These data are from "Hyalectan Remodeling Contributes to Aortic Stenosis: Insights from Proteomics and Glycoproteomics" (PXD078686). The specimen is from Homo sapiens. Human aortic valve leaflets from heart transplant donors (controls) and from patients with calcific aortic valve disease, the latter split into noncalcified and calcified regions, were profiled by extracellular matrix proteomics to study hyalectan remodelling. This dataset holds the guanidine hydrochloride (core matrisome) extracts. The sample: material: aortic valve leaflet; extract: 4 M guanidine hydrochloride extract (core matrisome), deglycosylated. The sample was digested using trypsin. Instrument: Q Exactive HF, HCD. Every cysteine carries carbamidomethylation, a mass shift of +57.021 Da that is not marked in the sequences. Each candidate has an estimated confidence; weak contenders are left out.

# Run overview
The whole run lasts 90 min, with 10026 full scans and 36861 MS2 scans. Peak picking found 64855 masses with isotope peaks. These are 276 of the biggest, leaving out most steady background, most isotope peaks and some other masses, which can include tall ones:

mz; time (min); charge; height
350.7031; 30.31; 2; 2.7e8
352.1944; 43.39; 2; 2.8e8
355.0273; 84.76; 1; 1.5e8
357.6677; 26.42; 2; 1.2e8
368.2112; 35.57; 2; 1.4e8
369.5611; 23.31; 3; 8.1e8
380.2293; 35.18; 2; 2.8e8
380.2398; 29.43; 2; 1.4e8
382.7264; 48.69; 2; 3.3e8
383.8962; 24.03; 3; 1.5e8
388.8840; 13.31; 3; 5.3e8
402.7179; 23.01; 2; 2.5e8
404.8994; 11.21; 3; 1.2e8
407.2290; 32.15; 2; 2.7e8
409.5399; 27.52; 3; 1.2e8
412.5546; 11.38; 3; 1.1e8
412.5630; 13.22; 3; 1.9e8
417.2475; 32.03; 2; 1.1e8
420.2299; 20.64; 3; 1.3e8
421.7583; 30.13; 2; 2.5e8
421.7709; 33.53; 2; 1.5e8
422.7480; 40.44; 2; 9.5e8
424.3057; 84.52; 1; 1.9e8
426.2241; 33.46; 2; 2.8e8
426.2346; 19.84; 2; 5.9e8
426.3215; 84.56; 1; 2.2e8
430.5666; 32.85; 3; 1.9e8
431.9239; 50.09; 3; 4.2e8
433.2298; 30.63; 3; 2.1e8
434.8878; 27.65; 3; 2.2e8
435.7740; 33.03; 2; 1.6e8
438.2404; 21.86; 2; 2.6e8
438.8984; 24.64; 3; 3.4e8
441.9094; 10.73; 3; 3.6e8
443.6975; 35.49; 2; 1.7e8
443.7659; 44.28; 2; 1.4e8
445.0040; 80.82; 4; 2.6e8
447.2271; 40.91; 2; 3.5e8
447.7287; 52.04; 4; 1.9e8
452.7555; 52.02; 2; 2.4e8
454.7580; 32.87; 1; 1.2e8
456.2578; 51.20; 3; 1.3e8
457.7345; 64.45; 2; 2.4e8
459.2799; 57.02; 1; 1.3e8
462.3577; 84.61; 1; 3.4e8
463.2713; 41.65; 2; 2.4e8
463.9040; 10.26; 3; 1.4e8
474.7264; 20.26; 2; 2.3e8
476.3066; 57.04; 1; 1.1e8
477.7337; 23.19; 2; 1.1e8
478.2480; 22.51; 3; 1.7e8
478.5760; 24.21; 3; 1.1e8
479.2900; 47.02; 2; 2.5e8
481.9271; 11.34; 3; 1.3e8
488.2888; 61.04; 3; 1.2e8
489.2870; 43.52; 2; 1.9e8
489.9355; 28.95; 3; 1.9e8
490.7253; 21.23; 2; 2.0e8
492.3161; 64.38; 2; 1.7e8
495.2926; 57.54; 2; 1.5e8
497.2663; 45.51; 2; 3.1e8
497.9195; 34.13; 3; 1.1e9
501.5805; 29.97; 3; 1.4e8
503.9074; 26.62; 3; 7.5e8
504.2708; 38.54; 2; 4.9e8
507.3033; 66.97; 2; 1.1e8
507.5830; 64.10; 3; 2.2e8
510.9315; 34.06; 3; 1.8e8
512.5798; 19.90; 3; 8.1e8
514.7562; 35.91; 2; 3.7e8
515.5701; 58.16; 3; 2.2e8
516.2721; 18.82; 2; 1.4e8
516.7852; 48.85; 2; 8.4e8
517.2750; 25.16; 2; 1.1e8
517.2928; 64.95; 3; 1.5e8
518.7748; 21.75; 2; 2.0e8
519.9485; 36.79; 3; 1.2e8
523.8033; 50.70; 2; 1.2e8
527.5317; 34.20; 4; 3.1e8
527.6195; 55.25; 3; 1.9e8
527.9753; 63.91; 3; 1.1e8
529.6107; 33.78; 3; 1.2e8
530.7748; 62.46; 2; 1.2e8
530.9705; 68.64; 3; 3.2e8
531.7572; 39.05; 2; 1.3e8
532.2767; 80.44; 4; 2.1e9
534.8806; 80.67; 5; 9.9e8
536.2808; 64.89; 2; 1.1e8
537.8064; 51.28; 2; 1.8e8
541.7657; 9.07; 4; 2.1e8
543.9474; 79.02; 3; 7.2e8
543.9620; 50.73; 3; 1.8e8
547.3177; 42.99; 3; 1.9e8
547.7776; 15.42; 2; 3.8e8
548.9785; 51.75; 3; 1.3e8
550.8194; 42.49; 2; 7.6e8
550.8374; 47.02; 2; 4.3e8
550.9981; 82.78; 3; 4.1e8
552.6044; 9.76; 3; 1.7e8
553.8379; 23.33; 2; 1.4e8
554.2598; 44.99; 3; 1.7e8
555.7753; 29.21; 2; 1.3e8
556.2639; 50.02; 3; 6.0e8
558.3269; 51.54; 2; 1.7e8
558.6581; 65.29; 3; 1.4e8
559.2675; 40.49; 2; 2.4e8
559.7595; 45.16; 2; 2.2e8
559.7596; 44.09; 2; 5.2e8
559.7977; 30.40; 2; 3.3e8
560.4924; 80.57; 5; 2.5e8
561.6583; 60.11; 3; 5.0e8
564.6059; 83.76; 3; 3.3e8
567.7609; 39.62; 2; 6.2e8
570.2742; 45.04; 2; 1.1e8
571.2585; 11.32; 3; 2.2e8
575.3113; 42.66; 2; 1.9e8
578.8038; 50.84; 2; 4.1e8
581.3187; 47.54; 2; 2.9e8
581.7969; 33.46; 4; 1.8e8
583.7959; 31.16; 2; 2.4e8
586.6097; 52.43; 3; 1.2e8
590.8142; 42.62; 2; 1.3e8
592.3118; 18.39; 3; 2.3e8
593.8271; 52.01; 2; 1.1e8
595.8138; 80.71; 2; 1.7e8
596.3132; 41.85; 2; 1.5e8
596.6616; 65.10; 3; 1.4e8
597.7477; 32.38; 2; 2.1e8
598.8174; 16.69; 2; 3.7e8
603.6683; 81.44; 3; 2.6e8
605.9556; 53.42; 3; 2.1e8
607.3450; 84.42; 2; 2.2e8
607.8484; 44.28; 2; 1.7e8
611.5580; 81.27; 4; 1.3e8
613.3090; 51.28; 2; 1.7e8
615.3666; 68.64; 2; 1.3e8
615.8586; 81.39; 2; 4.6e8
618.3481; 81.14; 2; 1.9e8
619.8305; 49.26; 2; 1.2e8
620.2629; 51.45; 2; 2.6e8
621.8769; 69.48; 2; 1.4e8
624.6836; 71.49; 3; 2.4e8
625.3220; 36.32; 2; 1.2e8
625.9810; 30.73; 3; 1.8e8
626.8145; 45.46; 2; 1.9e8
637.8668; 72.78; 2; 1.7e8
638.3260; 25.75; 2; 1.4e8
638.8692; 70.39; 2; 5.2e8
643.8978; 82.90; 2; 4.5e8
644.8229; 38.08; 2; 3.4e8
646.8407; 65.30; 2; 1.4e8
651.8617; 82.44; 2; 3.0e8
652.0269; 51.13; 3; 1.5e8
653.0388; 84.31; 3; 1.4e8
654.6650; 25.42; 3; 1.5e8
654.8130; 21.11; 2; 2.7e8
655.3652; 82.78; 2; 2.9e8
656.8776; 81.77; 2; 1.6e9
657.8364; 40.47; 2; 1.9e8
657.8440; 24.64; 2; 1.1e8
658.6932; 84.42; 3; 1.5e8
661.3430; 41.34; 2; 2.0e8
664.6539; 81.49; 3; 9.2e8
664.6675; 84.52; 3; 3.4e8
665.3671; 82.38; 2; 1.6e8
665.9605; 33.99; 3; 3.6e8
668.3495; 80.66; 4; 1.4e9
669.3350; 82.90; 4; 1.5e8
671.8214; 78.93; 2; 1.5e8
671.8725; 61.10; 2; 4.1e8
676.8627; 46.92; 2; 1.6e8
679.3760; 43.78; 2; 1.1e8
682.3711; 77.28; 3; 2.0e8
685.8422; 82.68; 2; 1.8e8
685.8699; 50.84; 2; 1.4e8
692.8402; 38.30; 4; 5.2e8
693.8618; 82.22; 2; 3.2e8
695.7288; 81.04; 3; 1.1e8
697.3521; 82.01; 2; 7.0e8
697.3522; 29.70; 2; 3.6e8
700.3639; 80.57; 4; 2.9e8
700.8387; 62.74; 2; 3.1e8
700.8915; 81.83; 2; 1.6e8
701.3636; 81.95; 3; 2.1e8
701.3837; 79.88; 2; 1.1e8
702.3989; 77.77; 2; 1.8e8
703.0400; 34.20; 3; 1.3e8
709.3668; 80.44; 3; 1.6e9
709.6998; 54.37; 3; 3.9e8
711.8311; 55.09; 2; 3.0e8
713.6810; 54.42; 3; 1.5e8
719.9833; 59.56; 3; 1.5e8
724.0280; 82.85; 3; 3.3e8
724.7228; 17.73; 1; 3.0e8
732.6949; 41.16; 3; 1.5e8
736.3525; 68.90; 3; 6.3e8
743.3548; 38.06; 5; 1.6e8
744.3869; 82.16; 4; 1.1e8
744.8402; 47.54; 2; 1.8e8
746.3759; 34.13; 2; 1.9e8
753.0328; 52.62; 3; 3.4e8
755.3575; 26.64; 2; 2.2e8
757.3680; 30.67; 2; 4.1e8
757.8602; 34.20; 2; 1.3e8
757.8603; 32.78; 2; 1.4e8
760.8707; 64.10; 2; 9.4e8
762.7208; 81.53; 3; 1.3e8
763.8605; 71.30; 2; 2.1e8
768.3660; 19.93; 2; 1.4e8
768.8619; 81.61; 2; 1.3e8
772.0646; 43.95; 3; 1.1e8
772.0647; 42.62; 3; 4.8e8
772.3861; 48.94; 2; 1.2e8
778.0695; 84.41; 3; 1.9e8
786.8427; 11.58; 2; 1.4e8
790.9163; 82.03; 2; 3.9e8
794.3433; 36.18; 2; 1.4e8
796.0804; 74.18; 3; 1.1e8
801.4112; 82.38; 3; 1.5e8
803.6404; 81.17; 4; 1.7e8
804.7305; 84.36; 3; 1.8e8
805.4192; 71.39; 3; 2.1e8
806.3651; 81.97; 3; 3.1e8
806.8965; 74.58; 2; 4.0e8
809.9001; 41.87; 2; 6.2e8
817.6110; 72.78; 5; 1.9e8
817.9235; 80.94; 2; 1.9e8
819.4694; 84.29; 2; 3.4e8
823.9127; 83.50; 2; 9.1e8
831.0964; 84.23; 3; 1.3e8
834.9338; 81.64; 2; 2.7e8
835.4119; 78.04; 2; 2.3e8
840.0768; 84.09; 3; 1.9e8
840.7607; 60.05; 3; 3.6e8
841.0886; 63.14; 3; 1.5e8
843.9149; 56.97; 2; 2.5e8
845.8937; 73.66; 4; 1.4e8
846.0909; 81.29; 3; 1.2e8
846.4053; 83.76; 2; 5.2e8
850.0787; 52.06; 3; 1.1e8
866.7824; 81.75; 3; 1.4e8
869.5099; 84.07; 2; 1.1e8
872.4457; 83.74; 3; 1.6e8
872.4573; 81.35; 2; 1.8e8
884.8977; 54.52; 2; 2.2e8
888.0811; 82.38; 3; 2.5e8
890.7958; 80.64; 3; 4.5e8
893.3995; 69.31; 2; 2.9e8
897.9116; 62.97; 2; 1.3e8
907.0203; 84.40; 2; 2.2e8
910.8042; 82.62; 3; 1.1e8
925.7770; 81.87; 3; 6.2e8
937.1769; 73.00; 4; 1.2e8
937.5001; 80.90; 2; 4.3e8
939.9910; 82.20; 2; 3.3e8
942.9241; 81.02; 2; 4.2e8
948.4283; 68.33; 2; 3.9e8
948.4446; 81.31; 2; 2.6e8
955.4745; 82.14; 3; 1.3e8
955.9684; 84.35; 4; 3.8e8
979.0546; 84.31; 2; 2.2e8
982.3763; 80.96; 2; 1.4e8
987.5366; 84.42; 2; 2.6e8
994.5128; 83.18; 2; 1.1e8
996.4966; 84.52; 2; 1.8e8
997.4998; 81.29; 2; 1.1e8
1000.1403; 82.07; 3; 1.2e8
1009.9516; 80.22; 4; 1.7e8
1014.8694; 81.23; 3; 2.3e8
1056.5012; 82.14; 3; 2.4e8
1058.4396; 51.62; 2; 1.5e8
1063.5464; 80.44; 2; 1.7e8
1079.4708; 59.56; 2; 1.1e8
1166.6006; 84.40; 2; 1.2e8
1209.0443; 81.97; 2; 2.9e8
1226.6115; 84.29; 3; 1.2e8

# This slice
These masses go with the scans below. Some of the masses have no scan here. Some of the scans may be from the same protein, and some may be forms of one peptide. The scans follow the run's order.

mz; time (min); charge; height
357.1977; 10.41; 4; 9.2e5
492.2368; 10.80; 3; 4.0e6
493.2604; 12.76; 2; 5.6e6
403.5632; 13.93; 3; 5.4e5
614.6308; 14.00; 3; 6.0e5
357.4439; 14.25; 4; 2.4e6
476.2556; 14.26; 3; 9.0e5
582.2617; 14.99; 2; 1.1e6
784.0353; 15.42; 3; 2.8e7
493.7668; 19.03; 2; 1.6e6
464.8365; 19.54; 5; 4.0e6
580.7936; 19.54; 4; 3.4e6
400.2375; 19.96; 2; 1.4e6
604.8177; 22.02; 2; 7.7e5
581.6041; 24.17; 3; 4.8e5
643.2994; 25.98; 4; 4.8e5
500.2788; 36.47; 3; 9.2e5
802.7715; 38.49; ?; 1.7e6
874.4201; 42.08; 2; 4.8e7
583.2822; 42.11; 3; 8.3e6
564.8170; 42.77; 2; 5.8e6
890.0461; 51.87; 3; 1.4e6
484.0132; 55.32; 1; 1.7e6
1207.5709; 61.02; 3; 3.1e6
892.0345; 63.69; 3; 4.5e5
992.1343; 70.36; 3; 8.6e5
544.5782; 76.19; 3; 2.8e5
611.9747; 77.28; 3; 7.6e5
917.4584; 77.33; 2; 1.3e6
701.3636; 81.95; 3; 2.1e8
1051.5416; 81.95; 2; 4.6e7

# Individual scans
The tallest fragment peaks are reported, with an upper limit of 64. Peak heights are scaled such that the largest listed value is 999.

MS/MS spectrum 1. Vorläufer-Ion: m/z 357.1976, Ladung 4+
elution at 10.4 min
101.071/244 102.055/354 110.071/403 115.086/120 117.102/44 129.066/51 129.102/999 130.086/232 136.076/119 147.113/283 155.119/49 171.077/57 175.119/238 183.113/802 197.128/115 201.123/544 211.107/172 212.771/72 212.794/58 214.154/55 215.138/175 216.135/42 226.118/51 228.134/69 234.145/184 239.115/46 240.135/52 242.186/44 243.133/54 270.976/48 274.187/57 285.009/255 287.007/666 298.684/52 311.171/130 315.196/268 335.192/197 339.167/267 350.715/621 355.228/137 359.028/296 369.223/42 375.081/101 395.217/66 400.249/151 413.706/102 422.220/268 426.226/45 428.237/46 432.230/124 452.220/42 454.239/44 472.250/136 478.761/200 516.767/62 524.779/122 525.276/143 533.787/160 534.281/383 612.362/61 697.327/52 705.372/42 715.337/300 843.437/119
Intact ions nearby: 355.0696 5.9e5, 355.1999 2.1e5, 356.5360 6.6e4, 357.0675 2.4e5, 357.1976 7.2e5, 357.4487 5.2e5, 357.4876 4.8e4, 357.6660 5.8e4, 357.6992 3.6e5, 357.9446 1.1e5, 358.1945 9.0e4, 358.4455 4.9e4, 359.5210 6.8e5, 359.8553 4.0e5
Top hit: IEVQLKNEHTSK
Chance of being right: 0.99
Ion assignments: 101.071 (immonium Q), 102.055 (immonium E), 110.071 (immonium H), 129.102 (y1-H2O+), 130.086 (y1-NH3+), 147.113 (y1+), 215.138 (a2+), 216.135 (y2-H2O+), 234.145 (y2+), 239.115 (y6+++), 243.133 (b2+), 335.192 (y3+), 395.217 (y10+++), 413.706 (y7-NH3++), 422.220 (y7++), 454.239 (y4-H2O+), 472.250 (y4+), 478.761 (y8++), 533.787 (y9-H2O++), 534.281 (y9-NH3++), 697.327 (y6-H2O+), 715.337 (y6+), 843.437 (y7+)

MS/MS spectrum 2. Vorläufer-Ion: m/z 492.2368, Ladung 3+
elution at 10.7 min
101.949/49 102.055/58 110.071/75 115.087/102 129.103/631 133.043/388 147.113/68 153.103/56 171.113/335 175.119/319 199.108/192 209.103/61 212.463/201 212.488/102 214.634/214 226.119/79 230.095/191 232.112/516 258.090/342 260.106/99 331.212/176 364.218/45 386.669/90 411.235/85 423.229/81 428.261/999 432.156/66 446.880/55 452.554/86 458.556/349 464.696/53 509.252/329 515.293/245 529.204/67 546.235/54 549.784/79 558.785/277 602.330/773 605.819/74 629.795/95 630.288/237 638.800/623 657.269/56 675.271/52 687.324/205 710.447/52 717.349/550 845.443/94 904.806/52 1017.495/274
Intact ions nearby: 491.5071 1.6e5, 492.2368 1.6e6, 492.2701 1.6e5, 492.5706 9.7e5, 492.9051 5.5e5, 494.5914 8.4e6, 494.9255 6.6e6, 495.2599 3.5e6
Top hit: TPCVGDKDSSPGVR
Chance of being right: 0.99
Ion assignments: 133.043 (immonium C(cam)), 171.113 (a2+), 175.119 (y1+), 199.108 (b2+), 214.634 (y4++), 230.095 (internal PC-CO), 232.112 (internal CV-CO), 258.090 (internal PC), 260.106 (internal CV), 331.212 (y3+), 411.235 (y4-NH3+), 423.229 (y8++), 428.261 (y4+), 432.156 (internal CVGD), 458.556 (y13+++), 509.252 (y10++), 515.293 (y5+), 529.204 (internal PCVGD), 549.784 (y11-H2O++), 558.785 (y11++), 602.330 (y6+), 629.795 (y12-H2O++), 630.288 (y12-NH3++), 638.800 (y12++), 687.324 (y13++), 717.349 (y7+), 845.443 (y8+), 1017.495 (y10+)

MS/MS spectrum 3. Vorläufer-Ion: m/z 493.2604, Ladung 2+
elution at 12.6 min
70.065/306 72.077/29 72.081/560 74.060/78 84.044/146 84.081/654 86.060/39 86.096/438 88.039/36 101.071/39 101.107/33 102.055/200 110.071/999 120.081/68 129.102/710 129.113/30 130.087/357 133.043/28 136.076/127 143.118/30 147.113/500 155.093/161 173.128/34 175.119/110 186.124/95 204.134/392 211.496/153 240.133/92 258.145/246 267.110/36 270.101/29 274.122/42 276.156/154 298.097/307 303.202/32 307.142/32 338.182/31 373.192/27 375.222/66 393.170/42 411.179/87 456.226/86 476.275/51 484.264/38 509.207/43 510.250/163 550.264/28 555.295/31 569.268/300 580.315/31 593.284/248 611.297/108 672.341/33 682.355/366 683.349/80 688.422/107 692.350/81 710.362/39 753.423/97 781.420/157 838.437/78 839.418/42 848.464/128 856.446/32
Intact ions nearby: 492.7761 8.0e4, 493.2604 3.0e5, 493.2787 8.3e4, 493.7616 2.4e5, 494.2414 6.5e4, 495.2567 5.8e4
Top hit: HCLVTVEK
Chance of being right: 0.99
Ion assignments: 72.081 (immonium V), 74.060 (immonium T), 84.044 (immonium E-H2O), 84.081 (immonium K-NH3), 86.096 (immonium L/I), 101.107 (immonium K), 102.055 (immonium E), 110.071 (immonium H), 129.102 (y1-H2O+), 130.087 (y1-NH3+), 133.043 (immonium C(cam)), 147.113 (y1+), 258.145 (y2-H2O+), 270.101 (a2+), 274.122 (internal CL), 276.156 (y2+), 298.097 (b2+), 373.192 (internal CLV), 375.222 (y3+), 393.170 (b3-H2O+), 411.179 (b3+), 476.275 (y4+), 484.264 (p-H2O++), 510.250 (b4+), 593.284 (b5-H2O+), 611.297 (b5+), 688.422 (y6+), 692.350 (b6-H2O+), 710.362 (b6+), 839.418 (b7+), 848.464 (y7+)

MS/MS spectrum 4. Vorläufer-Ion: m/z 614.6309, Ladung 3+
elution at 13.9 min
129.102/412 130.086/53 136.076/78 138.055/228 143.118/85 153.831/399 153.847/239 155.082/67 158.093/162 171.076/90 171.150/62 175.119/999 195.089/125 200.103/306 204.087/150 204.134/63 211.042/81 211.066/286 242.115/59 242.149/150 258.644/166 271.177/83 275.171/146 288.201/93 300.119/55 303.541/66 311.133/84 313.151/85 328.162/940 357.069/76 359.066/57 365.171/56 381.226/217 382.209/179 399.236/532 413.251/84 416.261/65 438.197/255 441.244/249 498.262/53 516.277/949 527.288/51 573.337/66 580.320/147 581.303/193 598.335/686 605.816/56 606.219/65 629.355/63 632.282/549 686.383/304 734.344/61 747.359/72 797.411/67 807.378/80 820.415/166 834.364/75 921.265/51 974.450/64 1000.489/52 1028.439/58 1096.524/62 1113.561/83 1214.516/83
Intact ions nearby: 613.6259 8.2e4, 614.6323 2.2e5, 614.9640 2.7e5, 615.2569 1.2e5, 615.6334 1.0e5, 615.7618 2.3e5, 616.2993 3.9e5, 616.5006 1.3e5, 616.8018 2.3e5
Top hit: GHP[Oxidation]GPP[Oxidation]GPP[Oxidation]GEQGLP[Oxidation]GAAGK
Chance of being right: 0.60
Close rivals: GHPGP[Oxidation]P[Oxidation]GPP[Oxidation]GEQGLP[Oxidation]GAAGK, probability 0.05; another sequence or form, probability 0.35
Ion assignments, taking the likeliest candidate: 129.102 (y1-H2O+), 130.086 (y1-NH3+), 195.089 (b2+), 200.103 (internal GAA), 204.134 (y2+), 242.115 (internal P[Oxidation]GA), 258.644 (y6++), 275.171 (y3+), 300.119 (internal P[Oxidation]GE), 313.151 (internal P[Oxidation]GAA), 365.171 (b8++), 438.197 (internal P[Oxidation]GPP[Oxidation]G), 516.277 (y6+), 605.816 (y13++), 629.355 (y7+), 632.282 (b7+), 686.383 (y8+), 797.411 (y9-NH3+), 1000.489 (y11+), 1028.439 (b11+), 1096.524 (y12-NH3+), 1113.561 (y12+)

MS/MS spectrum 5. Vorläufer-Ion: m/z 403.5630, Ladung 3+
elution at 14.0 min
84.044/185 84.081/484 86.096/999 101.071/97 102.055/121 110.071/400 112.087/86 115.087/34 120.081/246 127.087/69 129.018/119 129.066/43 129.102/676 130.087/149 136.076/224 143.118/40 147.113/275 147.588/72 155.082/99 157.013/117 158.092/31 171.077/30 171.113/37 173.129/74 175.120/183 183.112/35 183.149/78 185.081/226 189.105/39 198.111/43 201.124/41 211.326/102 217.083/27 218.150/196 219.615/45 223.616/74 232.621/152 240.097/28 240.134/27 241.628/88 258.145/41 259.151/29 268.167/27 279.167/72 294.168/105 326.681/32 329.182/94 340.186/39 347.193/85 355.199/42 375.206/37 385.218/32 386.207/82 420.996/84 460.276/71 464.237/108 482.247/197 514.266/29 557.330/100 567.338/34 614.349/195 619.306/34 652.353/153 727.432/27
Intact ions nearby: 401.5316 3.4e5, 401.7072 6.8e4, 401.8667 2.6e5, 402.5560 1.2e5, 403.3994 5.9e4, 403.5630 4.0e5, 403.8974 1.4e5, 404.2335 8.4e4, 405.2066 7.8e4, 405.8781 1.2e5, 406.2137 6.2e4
Top hit: RHTSLGPLEAK
Chance of being right: 0.99
Ion assignments: 84.044 (immonium E-H2O), 84.081 (immonium K-NH3), 86.096 (immonium L/I), 102.055 (immonium E), 110.071 (immonium H), 112.087 (immonium R-NH3), 127.087 (internal GP-CO), 129.102 (y1-H2O+), 130.087 (y1-NH3+), 143.118 (internal LG-CO), 147.113 (y1+), 147.588 (b2++), 155.082 (internal GP), 171.113 (internal LG), 189.105 (b3-H2O++), 198.111 (b3++), 201.124 (y2-NH3+), 218.150 (y2+), 232.621 (b4-H2O++), 240.134 (internal SLG-H2O), 241.628 (b4++), 258.145 (internal SLG), 268.167 (internal LGP), 279.167 (y5++), 294.168 (b2+), 326.681 (b6++), 329.182 (y3-H2O+), 340.186 (internal PLE), 347.193 (y3+), 355.199 (internal SLGP), 375.206 (b7++), 460.276 (y4+), 464.237 (b4-H2O+), 482.247 (b4+), 557.330 (y5+), 614.349 (y6+), 652.353 (b6+), 727.432 (y7+)

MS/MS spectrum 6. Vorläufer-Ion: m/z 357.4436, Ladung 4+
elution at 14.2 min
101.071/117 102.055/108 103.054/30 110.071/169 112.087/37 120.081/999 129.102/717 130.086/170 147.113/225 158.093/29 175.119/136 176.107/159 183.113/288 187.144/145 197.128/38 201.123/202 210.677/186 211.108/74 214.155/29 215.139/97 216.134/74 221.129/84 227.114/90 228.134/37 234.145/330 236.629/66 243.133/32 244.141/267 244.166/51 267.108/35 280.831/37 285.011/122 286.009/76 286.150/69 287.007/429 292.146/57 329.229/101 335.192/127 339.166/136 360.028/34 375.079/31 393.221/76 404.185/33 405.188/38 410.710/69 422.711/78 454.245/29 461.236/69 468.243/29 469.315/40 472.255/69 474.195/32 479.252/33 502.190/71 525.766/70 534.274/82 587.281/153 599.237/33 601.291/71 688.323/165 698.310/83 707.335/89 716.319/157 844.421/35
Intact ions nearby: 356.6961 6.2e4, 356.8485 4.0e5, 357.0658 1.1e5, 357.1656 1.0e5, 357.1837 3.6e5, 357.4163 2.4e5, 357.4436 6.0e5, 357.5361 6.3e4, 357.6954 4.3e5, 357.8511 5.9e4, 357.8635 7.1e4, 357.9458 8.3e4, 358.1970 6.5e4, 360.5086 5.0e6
Compared with scan 1, this peptide measures about 0.98 Da heavier. Shared peaks include that scan's b2+, y1+, y2+, y3+ and y4+. Moved by the same mass, divided by the ion's charge: that scan's y6+ to 716.319, y7+ to 844.421, y7++ to 422.711, y8++ to 479.252.
Top hit: IEVQLKN[Deamidated]EHTSK
Chance of being right: 0.99
Ion assignments: 101.071 (immonium Q), 102.055 (immonium E), 110.071 (immonium H), 129.102 (y1-H2O+), 130.086 (y1-NH3+), 147.113 (y1+), 215.139 (a2+), 216.134 (y2-H2O+), 234.145 (y2+), 236.629 (y4++), 243.133 (b2+), 292.146 (y5-H2O++), 335.192 (y3+), 422.711 (y7++), 454.245 (y4-H2O+), 469.315 (internal VQLK), 472.255 (y4+), 479.252 (y8++), 534.274 (y9-H2O++), 601.291 (y5+), 698.310 (y6-H2O+), 716.319 (y6+), 844.421 (y7+)

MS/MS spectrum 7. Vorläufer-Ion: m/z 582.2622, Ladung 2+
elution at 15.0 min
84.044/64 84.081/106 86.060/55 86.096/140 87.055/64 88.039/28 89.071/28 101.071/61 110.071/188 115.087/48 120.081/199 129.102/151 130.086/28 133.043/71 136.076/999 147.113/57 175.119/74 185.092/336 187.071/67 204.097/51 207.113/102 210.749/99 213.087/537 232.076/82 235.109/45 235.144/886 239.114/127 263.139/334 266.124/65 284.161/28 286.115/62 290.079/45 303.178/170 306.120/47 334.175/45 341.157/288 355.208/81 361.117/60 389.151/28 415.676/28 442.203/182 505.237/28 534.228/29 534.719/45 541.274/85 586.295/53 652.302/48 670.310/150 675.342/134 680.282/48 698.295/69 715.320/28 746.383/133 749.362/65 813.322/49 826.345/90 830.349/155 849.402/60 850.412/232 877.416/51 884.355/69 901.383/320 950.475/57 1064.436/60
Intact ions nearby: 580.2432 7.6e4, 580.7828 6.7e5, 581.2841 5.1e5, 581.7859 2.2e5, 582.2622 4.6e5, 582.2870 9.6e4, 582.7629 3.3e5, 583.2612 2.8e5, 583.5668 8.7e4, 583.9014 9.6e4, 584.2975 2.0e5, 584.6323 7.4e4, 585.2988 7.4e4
Top hit: VYACEVTHQG
Chance of being right: 0.99
Ion assignments: 84.044 (immonium E-H2O), 101.071 (immonium Q), 110.071 (immonium H), 133.043 (immonium C(cam)), 136.076 (immonium Y), 187.071 (y2-NH3+), 204.097 (y2+), 207.113 (internal YA-CO), 232.076 (internal AC), 235.109 (internal YA), 235.144 (a2+), 239.114 (internal TH), 263.139 (b2+), 266.124 (internal HQ), 290.079 (internal CE), 334.175 (b3+), 341.157 (y3+), 361.117 (internal ACE), 389.151 (internal CEV), 415.676 (y7++), 442.203 (y4+), 541.274 (y5+), 652.302 (y6-H2O+), 670.310 (y6+), 813.322 (y7-NH3+), 830.349 (y7+), 884.355 (y8-NH3+), 901.383 (y8+), 1064.436 (y9+)

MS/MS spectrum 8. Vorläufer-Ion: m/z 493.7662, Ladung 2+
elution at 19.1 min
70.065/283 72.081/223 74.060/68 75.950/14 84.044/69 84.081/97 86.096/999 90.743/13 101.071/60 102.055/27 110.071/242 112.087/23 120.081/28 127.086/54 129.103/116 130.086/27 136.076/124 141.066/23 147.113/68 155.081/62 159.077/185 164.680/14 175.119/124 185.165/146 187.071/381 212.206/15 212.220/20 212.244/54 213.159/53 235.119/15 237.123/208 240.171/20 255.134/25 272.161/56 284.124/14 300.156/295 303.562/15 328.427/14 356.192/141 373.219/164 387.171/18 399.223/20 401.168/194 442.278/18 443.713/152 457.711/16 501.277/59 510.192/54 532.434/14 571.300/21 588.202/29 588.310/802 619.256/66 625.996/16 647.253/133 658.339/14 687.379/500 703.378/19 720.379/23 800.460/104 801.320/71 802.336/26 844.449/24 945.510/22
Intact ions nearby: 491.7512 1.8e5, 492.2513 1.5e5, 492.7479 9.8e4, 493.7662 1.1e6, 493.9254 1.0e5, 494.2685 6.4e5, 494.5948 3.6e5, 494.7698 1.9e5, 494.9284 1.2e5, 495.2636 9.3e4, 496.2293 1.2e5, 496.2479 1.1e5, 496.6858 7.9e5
Top hit: DALVSQPTR
Chance of being right: 0.99
Ion assignments: 70.065 (immonium P), 72.081 (immonium V), 74.060 (immonium T), 84.044 (immonium Q-NH3), 86.096 (immonium L/I), 101.071 (immonium Q), 112.087 (immonium R-NH3), 159.077 (a2+), 175.119 (y1+), 185.165 (internal LV-CO), 187.071 (b2+), 213.159 (internal LV), 272.161 (a3+), 300.156 (b3+), 356.192 (y3-NH3+), 373.219 (y3+), 399.223 (b4+), 501.277 (y4+), 588.310 (y5+), 687.379 (y6+), 800.460 (y7+)

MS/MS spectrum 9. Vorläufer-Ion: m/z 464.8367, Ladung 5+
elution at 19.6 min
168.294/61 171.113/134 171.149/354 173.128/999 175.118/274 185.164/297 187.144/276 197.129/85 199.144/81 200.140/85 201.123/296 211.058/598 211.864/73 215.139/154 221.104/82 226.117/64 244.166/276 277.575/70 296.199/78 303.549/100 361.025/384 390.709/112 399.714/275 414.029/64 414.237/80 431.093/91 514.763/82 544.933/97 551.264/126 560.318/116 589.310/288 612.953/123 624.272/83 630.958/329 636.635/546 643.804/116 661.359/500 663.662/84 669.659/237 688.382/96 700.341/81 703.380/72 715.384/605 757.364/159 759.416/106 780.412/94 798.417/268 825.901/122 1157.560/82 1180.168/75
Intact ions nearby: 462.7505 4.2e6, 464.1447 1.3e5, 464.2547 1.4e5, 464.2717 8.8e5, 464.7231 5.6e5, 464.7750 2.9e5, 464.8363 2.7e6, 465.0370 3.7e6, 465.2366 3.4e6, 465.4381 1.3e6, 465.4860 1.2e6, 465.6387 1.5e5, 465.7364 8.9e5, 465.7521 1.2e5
Top hit: ITVVAGEHNIEETEHTEQKR
Chance of being right: 0.99
Ion assignments: 175.118 (y1+), 187.144 (a2+), 197.129 (b2-H2O+), 215.139 (b2+), 296.199 (b3-H2O+), 390.709 (y6-H2O++), 399.714 (y6++), 514.763 (y8++), 560.318 (y4+), 612.953 (y15+++), 636.635 (y16+++), 643.804 (y10++), 661.359 (y5+), 669.659 (y17+++), 700.341 (y11++), 757.364 (y12++), 780.412 (y6-H2O+), 798.417 (y6+), 825.901 (y13++), 1157.560 (y9+)

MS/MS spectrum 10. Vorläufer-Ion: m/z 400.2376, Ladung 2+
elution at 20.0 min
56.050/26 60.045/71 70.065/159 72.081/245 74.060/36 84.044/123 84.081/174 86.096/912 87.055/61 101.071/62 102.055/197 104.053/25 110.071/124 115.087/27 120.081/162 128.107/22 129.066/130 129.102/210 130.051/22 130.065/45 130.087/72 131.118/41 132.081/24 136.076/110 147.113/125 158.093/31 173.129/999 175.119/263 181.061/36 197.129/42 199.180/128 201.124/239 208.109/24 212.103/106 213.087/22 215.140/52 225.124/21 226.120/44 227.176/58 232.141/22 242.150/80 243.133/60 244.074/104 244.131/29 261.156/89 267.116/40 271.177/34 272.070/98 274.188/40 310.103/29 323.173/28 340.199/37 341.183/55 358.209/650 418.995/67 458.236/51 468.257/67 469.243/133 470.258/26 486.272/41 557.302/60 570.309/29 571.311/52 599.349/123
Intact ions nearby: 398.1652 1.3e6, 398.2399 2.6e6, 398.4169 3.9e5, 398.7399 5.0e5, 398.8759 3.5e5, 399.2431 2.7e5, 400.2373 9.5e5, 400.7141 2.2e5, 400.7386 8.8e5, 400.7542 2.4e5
Top hit: SLLQPNK
Chance of being right: 0.99
Ion assignments: 60.045 (a1+), 70.065 (immonium P), 84.044 (immonium Q-NH3), 84.081 (immonium K-NH3), 86.096 (immonium L/I), 87.055 (immonium N), 101.071 (immonium Q), 129.102 (y1-H2O+), 130.087 (y1-NH3+), 147.113 (y1+), 173.129 (a2+), 199.180 (internal LL-CO), 201.124 (b2+), 212.103 (internal PN), 226.120 (internal QP), 227.176 (internal LL), 242.150 (internal LQ), 244.131 (y2-NH3+), 261.156 (y2+), 340.199 (y3-H2O+), 341.183 (y3-NH3+), 358.209 (y3+), 468.257 (y4-H2O+), 469.243 (y4-NH3+), 486.272 (y4+), 599.349 (y5+)

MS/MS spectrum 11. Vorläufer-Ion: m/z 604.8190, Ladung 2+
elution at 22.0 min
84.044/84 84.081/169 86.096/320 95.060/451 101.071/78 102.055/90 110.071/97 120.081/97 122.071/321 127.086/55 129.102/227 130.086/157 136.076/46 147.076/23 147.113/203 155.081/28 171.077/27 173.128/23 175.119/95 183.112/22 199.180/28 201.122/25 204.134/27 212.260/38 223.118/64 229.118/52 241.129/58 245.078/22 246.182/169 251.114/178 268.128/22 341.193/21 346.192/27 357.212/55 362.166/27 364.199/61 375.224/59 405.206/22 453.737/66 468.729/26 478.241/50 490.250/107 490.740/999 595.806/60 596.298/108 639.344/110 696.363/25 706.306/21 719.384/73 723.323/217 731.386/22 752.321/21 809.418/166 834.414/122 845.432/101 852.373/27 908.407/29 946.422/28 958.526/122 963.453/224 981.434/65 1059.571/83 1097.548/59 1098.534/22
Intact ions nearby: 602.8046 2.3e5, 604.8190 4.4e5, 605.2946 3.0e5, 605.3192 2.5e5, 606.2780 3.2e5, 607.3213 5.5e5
Top hit: EAKRFSN[Deamidated]IDK
Chance of being right: 0.40
Close rivals: another sequence or form, probability 0.60
Ion assignments: 84.044 (immonium E-H2O), 84.081 (immonium K-NH3), 86.096 (immonium L/I), 102.055 (a1+), 120.081 (immonium F), 129.102 (y1-H2O+), 130.086 (y1-NH3+), 147.113 (y1+), 357.212 (y3-H2O+), 375.224 (y3+), 490.250 (y4+), 719.384 (b6+), 834.414 (b7+)

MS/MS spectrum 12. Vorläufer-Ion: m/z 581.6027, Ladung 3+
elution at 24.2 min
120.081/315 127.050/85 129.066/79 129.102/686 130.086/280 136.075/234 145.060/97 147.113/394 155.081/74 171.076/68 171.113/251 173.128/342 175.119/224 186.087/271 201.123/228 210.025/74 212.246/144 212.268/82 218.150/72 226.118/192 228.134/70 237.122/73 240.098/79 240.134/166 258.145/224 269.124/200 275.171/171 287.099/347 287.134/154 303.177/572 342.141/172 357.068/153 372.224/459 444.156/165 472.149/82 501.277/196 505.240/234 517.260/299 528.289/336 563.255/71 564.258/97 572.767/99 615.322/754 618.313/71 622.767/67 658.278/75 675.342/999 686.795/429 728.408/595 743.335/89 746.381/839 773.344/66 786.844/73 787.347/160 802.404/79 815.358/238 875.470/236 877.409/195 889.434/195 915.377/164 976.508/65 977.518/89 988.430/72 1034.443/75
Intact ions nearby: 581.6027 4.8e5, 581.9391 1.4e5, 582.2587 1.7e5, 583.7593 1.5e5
Top hit: LGSLGAACEQTQTEGAK and a sodium ion in place of a proton (+21.982 Da), position not fixed by the fragments
Chance of being right: 0.90
Ion assignments: 129.102 (y1-H2O+), 130.086 (y1-NH3+), 147.113 (y1+), 171.113 (b2+), 201.123 (y2-NH3+), 218.150 (y2+), 240.134 (b3-H2O+), 258.145 (b3+), 275.171 (y3+), 622.767 (y11++), 658.278 (y12++), 686.795 (y13++), 743.335 (y14++), 786.844 (y15++), 815.358 (y16++)

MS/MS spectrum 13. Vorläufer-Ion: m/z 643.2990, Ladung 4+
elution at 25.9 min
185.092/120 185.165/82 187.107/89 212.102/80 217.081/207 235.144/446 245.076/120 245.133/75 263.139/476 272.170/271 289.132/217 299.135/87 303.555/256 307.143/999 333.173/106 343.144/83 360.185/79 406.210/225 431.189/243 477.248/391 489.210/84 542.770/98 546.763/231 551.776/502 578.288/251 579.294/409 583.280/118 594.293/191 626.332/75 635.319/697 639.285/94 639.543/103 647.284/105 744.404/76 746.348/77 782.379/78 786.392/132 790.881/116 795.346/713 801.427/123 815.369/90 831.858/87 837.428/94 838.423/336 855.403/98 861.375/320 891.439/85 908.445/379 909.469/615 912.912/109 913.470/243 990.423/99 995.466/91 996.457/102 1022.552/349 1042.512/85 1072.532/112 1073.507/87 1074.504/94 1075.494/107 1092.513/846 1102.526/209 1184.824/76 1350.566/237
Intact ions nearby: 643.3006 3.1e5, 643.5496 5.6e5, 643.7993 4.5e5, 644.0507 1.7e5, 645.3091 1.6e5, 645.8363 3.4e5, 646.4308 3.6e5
Top hit: KDCKDVDECSLKPSICGTAVCK
Chance of being right: 0.99
Ion assignments: 185.092 (internal PS), 217.081 (internal DE-CO), 245.076 (internal DE), 289.132 (y2-H2O+), 307.143 (y2+), 406.210 (y3+), 431.189 (b7++), 477.248 (y4+), 546.763 (y10++), 578.288 (y5+), 635.319 (y6+), 647.284 (b5+), 746.348 (b6+), 782.379 (y14-NH3++), 790.881 (y14++), 795.346 (y7+), 855.403 (y15++), 861.375 (b7+), 912.912 (y16++), 990.423 (b8+), 995.466 (y9+), 1074.504 (y10-H2O+), 1075.494 (y10-NH3+), 1092.513 (y10+), 1350.566 (b11+)

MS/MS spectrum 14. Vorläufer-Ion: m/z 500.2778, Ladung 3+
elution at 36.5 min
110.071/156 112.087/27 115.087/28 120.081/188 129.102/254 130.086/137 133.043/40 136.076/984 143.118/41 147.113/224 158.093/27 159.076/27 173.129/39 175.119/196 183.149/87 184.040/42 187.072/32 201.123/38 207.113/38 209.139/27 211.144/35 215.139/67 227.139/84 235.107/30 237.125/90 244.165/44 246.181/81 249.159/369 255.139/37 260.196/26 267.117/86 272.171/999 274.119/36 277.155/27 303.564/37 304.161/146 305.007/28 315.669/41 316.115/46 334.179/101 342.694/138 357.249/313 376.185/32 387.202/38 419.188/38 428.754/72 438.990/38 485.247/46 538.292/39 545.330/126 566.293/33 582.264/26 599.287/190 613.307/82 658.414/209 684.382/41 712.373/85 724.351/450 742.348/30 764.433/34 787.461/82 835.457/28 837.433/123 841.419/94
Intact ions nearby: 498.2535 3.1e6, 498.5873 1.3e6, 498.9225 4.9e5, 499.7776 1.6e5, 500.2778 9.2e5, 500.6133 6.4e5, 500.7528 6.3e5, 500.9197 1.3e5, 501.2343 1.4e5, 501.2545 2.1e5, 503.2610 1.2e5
Top hit: VNRN[Deamidated]NLELSTPLK
Chance of being right: 0.50
Close rivals: VN[Deamidated]RNNLELSTPLK, probability 0.40
Ion assignments, taking the likeliest candidate: 112.087 (immonium R-NH3), 129.102 (y1-H2O+), 130.086 (y1-NH3+), 147.113 (y1+), 260.196 (y2+), 357.249 (y3+), 485.247 (b4+), 545.330 (y5+), 582.264 (b5-NH3+), 599.287 (b5+), 658.414 (y6+), 684.382 (a6+), 712.373 (b6+), 787.461 (y7+), 841.419 (b7+)

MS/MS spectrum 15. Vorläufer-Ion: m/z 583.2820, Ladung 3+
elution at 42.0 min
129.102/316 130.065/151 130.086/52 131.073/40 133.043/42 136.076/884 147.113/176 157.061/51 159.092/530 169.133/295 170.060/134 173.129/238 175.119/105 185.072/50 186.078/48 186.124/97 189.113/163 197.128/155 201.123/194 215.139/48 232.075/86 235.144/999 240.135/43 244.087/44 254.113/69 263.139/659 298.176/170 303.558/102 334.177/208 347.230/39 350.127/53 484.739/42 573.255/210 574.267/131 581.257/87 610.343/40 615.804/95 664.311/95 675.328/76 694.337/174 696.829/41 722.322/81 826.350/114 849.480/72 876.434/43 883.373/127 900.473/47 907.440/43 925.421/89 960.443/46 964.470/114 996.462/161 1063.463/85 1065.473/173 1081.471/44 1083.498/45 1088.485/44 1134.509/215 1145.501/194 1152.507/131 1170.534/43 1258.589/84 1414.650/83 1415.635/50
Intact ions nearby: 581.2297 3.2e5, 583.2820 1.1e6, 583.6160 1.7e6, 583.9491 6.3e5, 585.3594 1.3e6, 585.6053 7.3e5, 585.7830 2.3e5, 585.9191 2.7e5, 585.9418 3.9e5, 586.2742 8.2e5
Compared with scan 7, the neutral mass is about 584.31 Da heavier. The peaks in common include that scan's b2+ and b3+. Moved by the same mass: that scan's y7+ to 1414.650 (y13+ here).
Top hit: VYACEVTHQGLSSPVT
Chance of being right: 0.90
Ion assignments: 133.043 (immonium C(cam)), 136.076 (immonium Y), 169.133 (internal PV-CO), 197.128 (internal PV), 201.123 (y2-H2O+), 232.075 (internal AC), 235.144 (a2+), 263.139 (b2+), 298.176 (y3-H2O+), 334.177 (b3+), 573.255 (b10++), 664.311 (b12-H2O++), 722.322 (b6+), 1088.485 (b9+), 1145.501 (b10+), 1258.589 (b11+), 1414.650 (y13+), 1415.635 (b13-NH3+)

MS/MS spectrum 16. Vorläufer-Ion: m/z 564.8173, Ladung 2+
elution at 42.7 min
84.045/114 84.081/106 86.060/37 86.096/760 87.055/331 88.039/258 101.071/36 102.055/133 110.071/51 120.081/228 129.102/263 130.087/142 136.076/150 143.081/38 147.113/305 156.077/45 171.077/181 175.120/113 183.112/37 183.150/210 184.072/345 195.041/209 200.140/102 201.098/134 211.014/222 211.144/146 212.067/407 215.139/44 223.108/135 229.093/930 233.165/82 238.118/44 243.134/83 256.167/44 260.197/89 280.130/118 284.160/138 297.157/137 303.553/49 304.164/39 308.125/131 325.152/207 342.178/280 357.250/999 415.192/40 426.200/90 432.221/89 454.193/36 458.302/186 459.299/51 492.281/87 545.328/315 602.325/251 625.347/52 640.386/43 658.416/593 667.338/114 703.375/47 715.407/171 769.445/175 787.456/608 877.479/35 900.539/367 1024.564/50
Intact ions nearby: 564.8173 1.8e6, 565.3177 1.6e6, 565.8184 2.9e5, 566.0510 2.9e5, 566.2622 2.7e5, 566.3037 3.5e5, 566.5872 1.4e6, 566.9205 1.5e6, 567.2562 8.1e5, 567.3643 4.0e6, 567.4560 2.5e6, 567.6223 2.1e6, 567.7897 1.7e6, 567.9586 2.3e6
Top hit: NNLELSTPLK
Chance of being right: 0.99
Ion assignments: 84.045 (immonium E-H2O), 84.081 (immonium K-NH3), 86.096 (immonium L/I), 87.055 (a1+), 102.055 (immonium E), 129.102 (y1-H2O+), 130.087 (y1-NH3+), 147.113 (y1+), 183.150 (internal PL-CO), 201.098 (a2+), 211.144 (internal PL), 212.067 (b2-NH3+), 215.139 (internal LE-CO), 229.093 (b2+), 243.134 (internal LE), 260.197 (y2+), 325.152 (b3-NH3+), 342.178 (b3+), 357.250 (y3+), 454.193 (b4-NH3+), 458.302 (y4+), 545.328 (y5+), 658.416 (y6+), 769.445 (y7-H2O+), 787.456 (y7+), 900.539 (y8+)

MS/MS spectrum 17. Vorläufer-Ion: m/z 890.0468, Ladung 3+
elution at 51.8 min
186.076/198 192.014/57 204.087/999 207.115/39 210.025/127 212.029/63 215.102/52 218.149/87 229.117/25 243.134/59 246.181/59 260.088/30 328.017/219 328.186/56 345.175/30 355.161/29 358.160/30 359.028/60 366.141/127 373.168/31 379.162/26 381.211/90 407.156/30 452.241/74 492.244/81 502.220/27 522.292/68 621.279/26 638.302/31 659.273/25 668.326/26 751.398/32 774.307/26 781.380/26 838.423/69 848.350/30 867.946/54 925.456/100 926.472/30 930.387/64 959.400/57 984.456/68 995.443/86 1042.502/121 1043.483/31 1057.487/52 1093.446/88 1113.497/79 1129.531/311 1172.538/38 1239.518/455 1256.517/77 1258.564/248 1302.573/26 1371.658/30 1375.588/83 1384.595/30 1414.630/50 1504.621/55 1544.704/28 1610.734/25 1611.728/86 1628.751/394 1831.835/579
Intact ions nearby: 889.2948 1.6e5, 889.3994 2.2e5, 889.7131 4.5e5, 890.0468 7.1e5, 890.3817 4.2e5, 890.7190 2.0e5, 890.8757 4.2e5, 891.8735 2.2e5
Top hit: VDLEDFENNTAYAK, glycosylated (about 1038 Da of glycan, composition uncertain), taking the precursor as the M+1 isotope peak
Chance of being right: 0.90
Ion assignments: 186.076 (HexNAc-H2O oxonium), 204.087 (HexNAc oxonium), 215.102 (b2+), 218.149 (y2+), 229.117 (internal DL), 243.134 (internal LE), 328.186 (b3+), 358.160 (internal DLE), 366.141 (HexHexNAc oxonium), 381.211 (y3+), 781.380 (y7+), 848.350 (b7+), 1057.487 (y9+), 1414.630 (y12+), 1628.751 (Y0+), 1831.835 (Y1+)

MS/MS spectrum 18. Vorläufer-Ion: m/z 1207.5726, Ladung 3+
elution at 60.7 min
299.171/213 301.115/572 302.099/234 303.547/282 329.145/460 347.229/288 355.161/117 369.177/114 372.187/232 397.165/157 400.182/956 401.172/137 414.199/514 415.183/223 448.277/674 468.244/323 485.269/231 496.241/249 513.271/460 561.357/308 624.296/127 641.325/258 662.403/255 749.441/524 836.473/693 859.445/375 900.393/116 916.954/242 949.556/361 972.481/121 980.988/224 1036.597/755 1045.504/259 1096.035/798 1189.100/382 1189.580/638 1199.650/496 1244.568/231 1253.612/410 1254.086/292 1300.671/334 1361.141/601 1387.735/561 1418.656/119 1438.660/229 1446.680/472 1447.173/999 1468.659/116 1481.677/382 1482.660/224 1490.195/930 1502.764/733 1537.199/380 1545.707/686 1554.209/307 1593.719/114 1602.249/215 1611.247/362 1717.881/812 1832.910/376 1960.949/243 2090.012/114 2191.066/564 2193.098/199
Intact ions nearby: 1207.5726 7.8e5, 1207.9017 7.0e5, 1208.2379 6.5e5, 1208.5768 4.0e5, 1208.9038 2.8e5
Top hit: VDNALQSGNSQESVTEQDSKDSTYSLSSTLTLSK at M+1
Chance of being right: 0.80
Close rivals: VDNALQSGN[Deamidated]SQESVTEQDSKDSTYSLSSTLTLSK, probability 0.10
Ion assignments, taking the likeliest candidate: 299.171 (internal NAL), 301.115 (internal DNA), 329.145 (b3+), 347.229 (y3+), 372.187 (a4+), 400.182 (b4+), 414.199 (internal DNAL), 448.277 (y4+), 485.269 (a5+), 496.241 (b5-NH3+), 513.271 (b5+), 561.357 (y5+), 624.296 (b6-NH3+), 641.325 (b6+), 662.403 (y6+), 749.441 (y7+), 836.473 (y8+), 859.445 (y16++), 916.954 (y17++), 949.556 (y9+), 972.481 (y18-NH3++), 980.988 (y18++), 1036.597 (y10+), 1045.504 (y19++), 1096.035 (y20++), 1189.100 (y22++), 1199.650 (y11+), 1253.612 (y23++), 1361.141 (y25++), 1387.735 (y13+), 1446.680 (y27++), 1447.173 (y27++ isotope), 1481.677 (y28-NH3++), 1490.195 (y28++), 1502.764 (y14+), 1545.707 (y29-NH3++), 1554.209 (y29++), 1602.249 (y30-NH3++), 1717.881 (y16+), 1832.910 (y17+), 1960.949 (y18+), 2090.012 (y19+), 2191.066 (y20+)

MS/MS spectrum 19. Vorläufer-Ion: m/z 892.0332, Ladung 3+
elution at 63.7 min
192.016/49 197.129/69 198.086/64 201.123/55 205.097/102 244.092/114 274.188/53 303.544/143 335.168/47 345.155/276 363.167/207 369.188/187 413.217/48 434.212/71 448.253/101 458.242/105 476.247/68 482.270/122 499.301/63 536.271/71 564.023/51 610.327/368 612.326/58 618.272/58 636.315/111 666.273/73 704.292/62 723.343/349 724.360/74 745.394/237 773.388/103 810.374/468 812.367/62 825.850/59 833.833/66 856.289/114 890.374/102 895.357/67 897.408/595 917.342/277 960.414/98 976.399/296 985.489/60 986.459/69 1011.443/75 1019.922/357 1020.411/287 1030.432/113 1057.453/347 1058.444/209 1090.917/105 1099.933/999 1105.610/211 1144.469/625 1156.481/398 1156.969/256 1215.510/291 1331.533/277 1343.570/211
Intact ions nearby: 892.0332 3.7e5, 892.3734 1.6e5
Top hit: FGGTICSGDIWDQASCSSSTTCVR with a sodium ion in place of a proton (+21.982 Da) (unlocalised)
Chance of being right: 0.90
Ion assignments: 205.097 (b2+), 274.188 (y2+), 345.155 (b4-H2O+), 363.167 (b4+), 434.212 (y3+), 448.253 (a5+), 458.242 (b5-H2O+), 476.247 (b5+), 618.272 (b6-H2O+), 636.315 (y5+), 723.343 (y6+), 810.374 (y7+), 833.833 (y14++), 890.374 (y15++), 895.357 (b9+), 897.408 (y8+), 976.399 (y17++), 1019.922 (y18++), 1057.453 (y9+), 1090.917 (y19-H2O++), 1099.933 (y19++), 1144.469 (y10+), 1156.481 (y20++), 1215.510 (y11+), 1331.533 (b12+), 1343.570 (y12+)

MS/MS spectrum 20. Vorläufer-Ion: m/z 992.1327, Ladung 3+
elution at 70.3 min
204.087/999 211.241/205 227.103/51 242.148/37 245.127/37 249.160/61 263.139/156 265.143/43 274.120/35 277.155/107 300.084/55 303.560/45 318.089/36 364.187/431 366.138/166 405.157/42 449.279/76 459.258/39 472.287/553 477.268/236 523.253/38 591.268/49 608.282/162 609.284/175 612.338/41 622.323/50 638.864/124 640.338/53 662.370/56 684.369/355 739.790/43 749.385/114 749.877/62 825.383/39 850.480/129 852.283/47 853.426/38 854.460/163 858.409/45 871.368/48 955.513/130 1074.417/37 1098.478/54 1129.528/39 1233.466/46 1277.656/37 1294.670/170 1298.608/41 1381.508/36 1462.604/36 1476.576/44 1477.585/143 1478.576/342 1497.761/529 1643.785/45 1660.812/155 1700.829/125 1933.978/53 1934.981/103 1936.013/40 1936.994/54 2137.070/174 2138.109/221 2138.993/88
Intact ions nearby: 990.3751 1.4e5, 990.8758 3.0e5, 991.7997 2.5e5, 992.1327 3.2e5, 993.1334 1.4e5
Top hit: TVYLYPNQTGLPDPLSR plus an N-glycan near 1038 Da; its composition is open, taking the precursor as the M+2 isotope peak
Chance of being right: 0.90
Ion assignments: 204.087 (HexNAc oxonium), 245.127 (y2-NH3+), 249.160 (internal YL-CO), 263.139 (internal VY), 277.155 (internal YL), 364.187 (b3+), 366.138 (HexHexNAc oxonium), 459.258 (b4-H2O+), 472.287 (y4+), 477.268 (b4+), 612.338 (a5+), 622.323 (b5-H2O+), 640.338 (b5+), 684.369 (y6+), 854.460 (y8+), 955.513 (y9+), 1277.656 (y12-NH3+), 1294.670 (y12+), 1933.978 (Y0+), 1934.981 (Y0+ isotope), 2137.070 (Y1+)

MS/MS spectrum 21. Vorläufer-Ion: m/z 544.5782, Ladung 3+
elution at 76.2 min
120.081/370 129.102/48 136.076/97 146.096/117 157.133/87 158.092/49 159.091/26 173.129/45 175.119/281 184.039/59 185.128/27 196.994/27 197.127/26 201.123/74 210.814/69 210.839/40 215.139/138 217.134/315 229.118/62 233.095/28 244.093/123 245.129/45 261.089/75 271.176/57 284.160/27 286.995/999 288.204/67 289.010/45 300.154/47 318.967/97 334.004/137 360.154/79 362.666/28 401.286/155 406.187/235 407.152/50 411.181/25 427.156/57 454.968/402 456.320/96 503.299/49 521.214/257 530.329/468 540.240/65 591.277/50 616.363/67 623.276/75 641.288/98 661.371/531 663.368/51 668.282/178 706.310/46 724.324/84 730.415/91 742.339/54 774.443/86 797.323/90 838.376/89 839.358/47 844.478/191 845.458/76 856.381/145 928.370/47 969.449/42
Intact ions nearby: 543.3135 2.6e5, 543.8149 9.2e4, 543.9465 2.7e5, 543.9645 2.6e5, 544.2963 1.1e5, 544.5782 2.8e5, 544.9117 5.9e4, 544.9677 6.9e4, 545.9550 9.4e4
Top hit: ALDQYLMEFN[Deamidated]ACR
Chance of being right: 0.99
Ion assignments: 120.081 (immonium F), 136.076 (immonium Y), 157.133 (a2+), 158.092 (y1-NH3+), 175.119 (y1+), 185.128 (b2+), 300.154 (b3+), 406.187 (y3+), 521.214 (y4+), 591.277 (b5+), 668.282 (y5+), 797.323 (y6+), 928.370 (y7+)

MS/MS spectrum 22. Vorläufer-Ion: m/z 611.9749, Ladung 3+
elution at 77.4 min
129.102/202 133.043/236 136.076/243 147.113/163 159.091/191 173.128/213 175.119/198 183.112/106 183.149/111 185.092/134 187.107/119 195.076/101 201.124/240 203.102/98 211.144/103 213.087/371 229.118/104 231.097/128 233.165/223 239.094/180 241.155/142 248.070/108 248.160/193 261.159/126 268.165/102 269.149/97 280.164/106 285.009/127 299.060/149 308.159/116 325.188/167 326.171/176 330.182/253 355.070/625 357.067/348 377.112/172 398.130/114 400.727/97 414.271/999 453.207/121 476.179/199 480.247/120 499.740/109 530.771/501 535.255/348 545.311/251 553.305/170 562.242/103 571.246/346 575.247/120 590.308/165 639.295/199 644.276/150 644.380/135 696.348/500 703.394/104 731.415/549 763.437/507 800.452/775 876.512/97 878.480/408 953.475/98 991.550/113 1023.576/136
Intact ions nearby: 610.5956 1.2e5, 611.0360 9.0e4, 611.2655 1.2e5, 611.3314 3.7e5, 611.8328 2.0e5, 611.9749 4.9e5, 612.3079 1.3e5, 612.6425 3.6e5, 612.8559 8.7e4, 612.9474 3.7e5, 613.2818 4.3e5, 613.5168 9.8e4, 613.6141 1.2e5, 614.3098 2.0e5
Top hit: SCEVVSVCLPLNLDTK
Chance of being right: 0.99
Ion assignments: 129.102 (y1-H2O+), 133.043 (immonium C(cam)), 147.113 (y1+), 248.070 (b2+), 248.160 (y2+), 377.112 (b3+), 400.727 (y7++), 476.179 (b4+), 575.247 (b5+), 590.308 (y5+), 644.276 (b6-H2O+), 703.394 (y6+), 800.452 (y7+)

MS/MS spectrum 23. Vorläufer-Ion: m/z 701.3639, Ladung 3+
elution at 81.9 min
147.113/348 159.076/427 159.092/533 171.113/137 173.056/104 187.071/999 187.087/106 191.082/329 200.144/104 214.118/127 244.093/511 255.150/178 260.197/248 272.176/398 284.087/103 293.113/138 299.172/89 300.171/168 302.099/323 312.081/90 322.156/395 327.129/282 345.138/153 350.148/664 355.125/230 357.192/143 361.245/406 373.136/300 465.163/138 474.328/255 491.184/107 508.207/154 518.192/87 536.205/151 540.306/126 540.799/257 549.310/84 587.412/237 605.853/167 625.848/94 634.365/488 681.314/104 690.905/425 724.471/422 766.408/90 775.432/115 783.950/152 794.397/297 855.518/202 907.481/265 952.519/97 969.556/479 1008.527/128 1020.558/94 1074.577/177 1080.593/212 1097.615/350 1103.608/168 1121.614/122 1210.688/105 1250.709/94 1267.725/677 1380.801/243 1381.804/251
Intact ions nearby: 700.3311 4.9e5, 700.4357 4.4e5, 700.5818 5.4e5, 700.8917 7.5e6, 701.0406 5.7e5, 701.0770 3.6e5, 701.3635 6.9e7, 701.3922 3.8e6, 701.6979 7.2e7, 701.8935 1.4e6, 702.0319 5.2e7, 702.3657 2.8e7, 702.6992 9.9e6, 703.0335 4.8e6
Top hit: ADGEYWLGLQNMHLLTLK
Chance of being right: 0.99
Ion assignments: 147.113 (y1+), 159.076 (a2+), 159.092 (immonium W), 171.113 (internal LG), 173.056 (internal DG), 187.071 (b2+), 244.093 (b3+), 260.197 (y2+), 272.176 (internal WL-CO), 284.087 (internal DGE-H2O), 293.113 (internal EY), 299.172 (internal GLQ), 300.171 (internal WL), 302.099 (internal DGE), 322.156 (internal YW-CO), 345.138 (a4+), 350.148 (internal YW), 355.125 (b4-H2O+), 357.192 (internal WLG), 361.245 (y3+), 373.136 (b4+), 465.163 (internal DGEY), 474.328 (y4+), 518.192 (b5-H2O+), 540.306 (y9-H2O++), 540.799 (y9-NH3++), 549.310 (y9++), 587.412 (y5+), 605.853 (y10++), 625.848 (y11-NH3++), 634.365 (y11++), 690.905 (y12++), 724.471 (y6+), 775.432 (y13-NH3++), 783.950 (y13++), 855.518 (y7+), 969.556 (y8+), 1080.593 (y9-NH3+), 1097.615 (y9+), 1210.688 (y10+), 1267.725 (y11+), 1380.801 (y12+), 1381.804 (y12+ isotope)

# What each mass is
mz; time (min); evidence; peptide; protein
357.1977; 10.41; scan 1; IEVQLKNEHTSK; PROS1
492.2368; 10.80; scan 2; TPCVGDKDSSPGVR; ACAN
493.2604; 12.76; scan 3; HCLVTVEK; PROS1
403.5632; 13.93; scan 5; RHTSLGPLEAK; C8A
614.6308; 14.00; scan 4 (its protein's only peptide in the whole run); GHP[Oxidation]GPP[Oxidation]GPP[Oxidation]GEQGLP[Oxidation]GAAGK (uncertain); COL11A1, if the peptide is right (rests on one peptide)
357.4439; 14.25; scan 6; IEVQLKN[Deamidated]EHTSK; PROS1
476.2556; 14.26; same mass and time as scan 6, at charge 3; IEVQLKN[Deamidated]EHTSK; PROS1
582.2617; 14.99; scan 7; VYACEVTHQG; Immunoglobulin kappa light chain (P0DOX7) (or a close relative)
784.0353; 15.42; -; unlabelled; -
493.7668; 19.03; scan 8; DALVSQPTR; COL14A1
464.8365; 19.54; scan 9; ITVVAGEHNIEETEHTEQKR; F9
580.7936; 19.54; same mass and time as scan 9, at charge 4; ITVVAGEHNIEETEHTEQKR; F9
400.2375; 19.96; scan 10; SLLQPNK; C8A
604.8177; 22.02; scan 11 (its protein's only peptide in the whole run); EAKRFSN[Deamidated]IDK (only a guess); DNAH5, if the peptide is right (rests on one peptide)
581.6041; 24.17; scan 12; LGSLGAACEQTQTEGAK + a sodium ion in place of a proton (+21.982 Da) (site open); C8A
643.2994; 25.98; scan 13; KDCKDVDECSLKPSICGTAVCK; PROS1
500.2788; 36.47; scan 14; VNRN[Deamidated]NLELSTPLK (site uncertain); PROS1
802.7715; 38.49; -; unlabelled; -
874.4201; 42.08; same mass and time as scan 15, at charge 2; VYACEVTHQGLSSPVT; Immunoglobulin kappa light chain (P0DOX7) (or a close relative)
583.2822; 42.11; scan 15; VYACEVTHQGLSSPVT; Immunoglobulin kappa light chain (P0DOX7) (or a close relative)
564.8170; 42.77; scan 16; NNLELSTPLK; PROS1
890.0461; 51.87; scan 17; VDLEDFENNTAYAK, glycosylated (about 1038 Da of glycan, composition uncertain), taking the precursor as the M+1 isotope peak; MFAP4
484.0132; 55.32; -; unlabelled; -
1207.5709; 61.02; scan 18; VDNALQSGNSQESVTEQDSKDSTYSLSSTLTLSK at M+1 (modification uncertain); Immunoglobulin kappa light chain (P0DOX7) (or a close relative)
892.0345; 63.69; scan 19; FGGTICSGDIWDQASCSSSTTCVR with a sodium ion in place of a proton (+21.982 Da) (unlocalised); C8A
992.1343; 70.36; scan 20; TVYLYPNQTGLPDPLSR, glycosylated (about 1038 Da of glycan, composition uncertain), taking the precursor as the M+2 isotope peak; ACAN
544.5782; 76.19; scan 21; ALDQYLMEFN[Deamidated]ACR; C8A
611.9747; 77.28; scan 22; SCEVVSVCLPLNLDTK; PROS1
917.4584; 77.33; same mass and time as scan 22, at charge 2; SCEVVSVCLPLNLDTK; PROS1
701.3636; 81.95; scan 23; ADGEYWLGLQNMHLLTLK; MFAP4
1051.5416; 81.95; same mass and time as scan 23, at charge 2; ADGEYWLGLQNMHLLTLK; MFAP4

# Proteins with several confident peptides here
- Scans 1, 3, 6, 13, 14, 16 and 22: 6 peptides of Vitamin K-dependent protein S (PROS1, P07225). These scans cover residues 197-218, 281-296, 359-370, 474-481 and 579-591 of its 676 residues.
- Scans 2 and 20: 2 peptides of Aggrecan core protein (ACAN, P16112). These scans cover residues 543-556 and 652-668 of its 2530 residues.
- Scans 5, 10, 12, 19 and 21: 5 peptides of Complement component C8 alpha chain (C8A, P07357). These scans cover residues 62-92, 469-479, 486-498 and 521-537 of its 584 residues.
- Scans 7, 15 and 18: 3 peptides of Immunoglobulin kappa light chain (P0DOX7). These scans cover residues 150-183 and 191-206 of its 214 residues. Each could also come from a close relative.
- Scans 17 and 23: 2 peptides of Microfibril-associated glycoprotein 4 (MFAP4, P55083). These scans cover residues 106-123 and 130-143 of its 255 residues.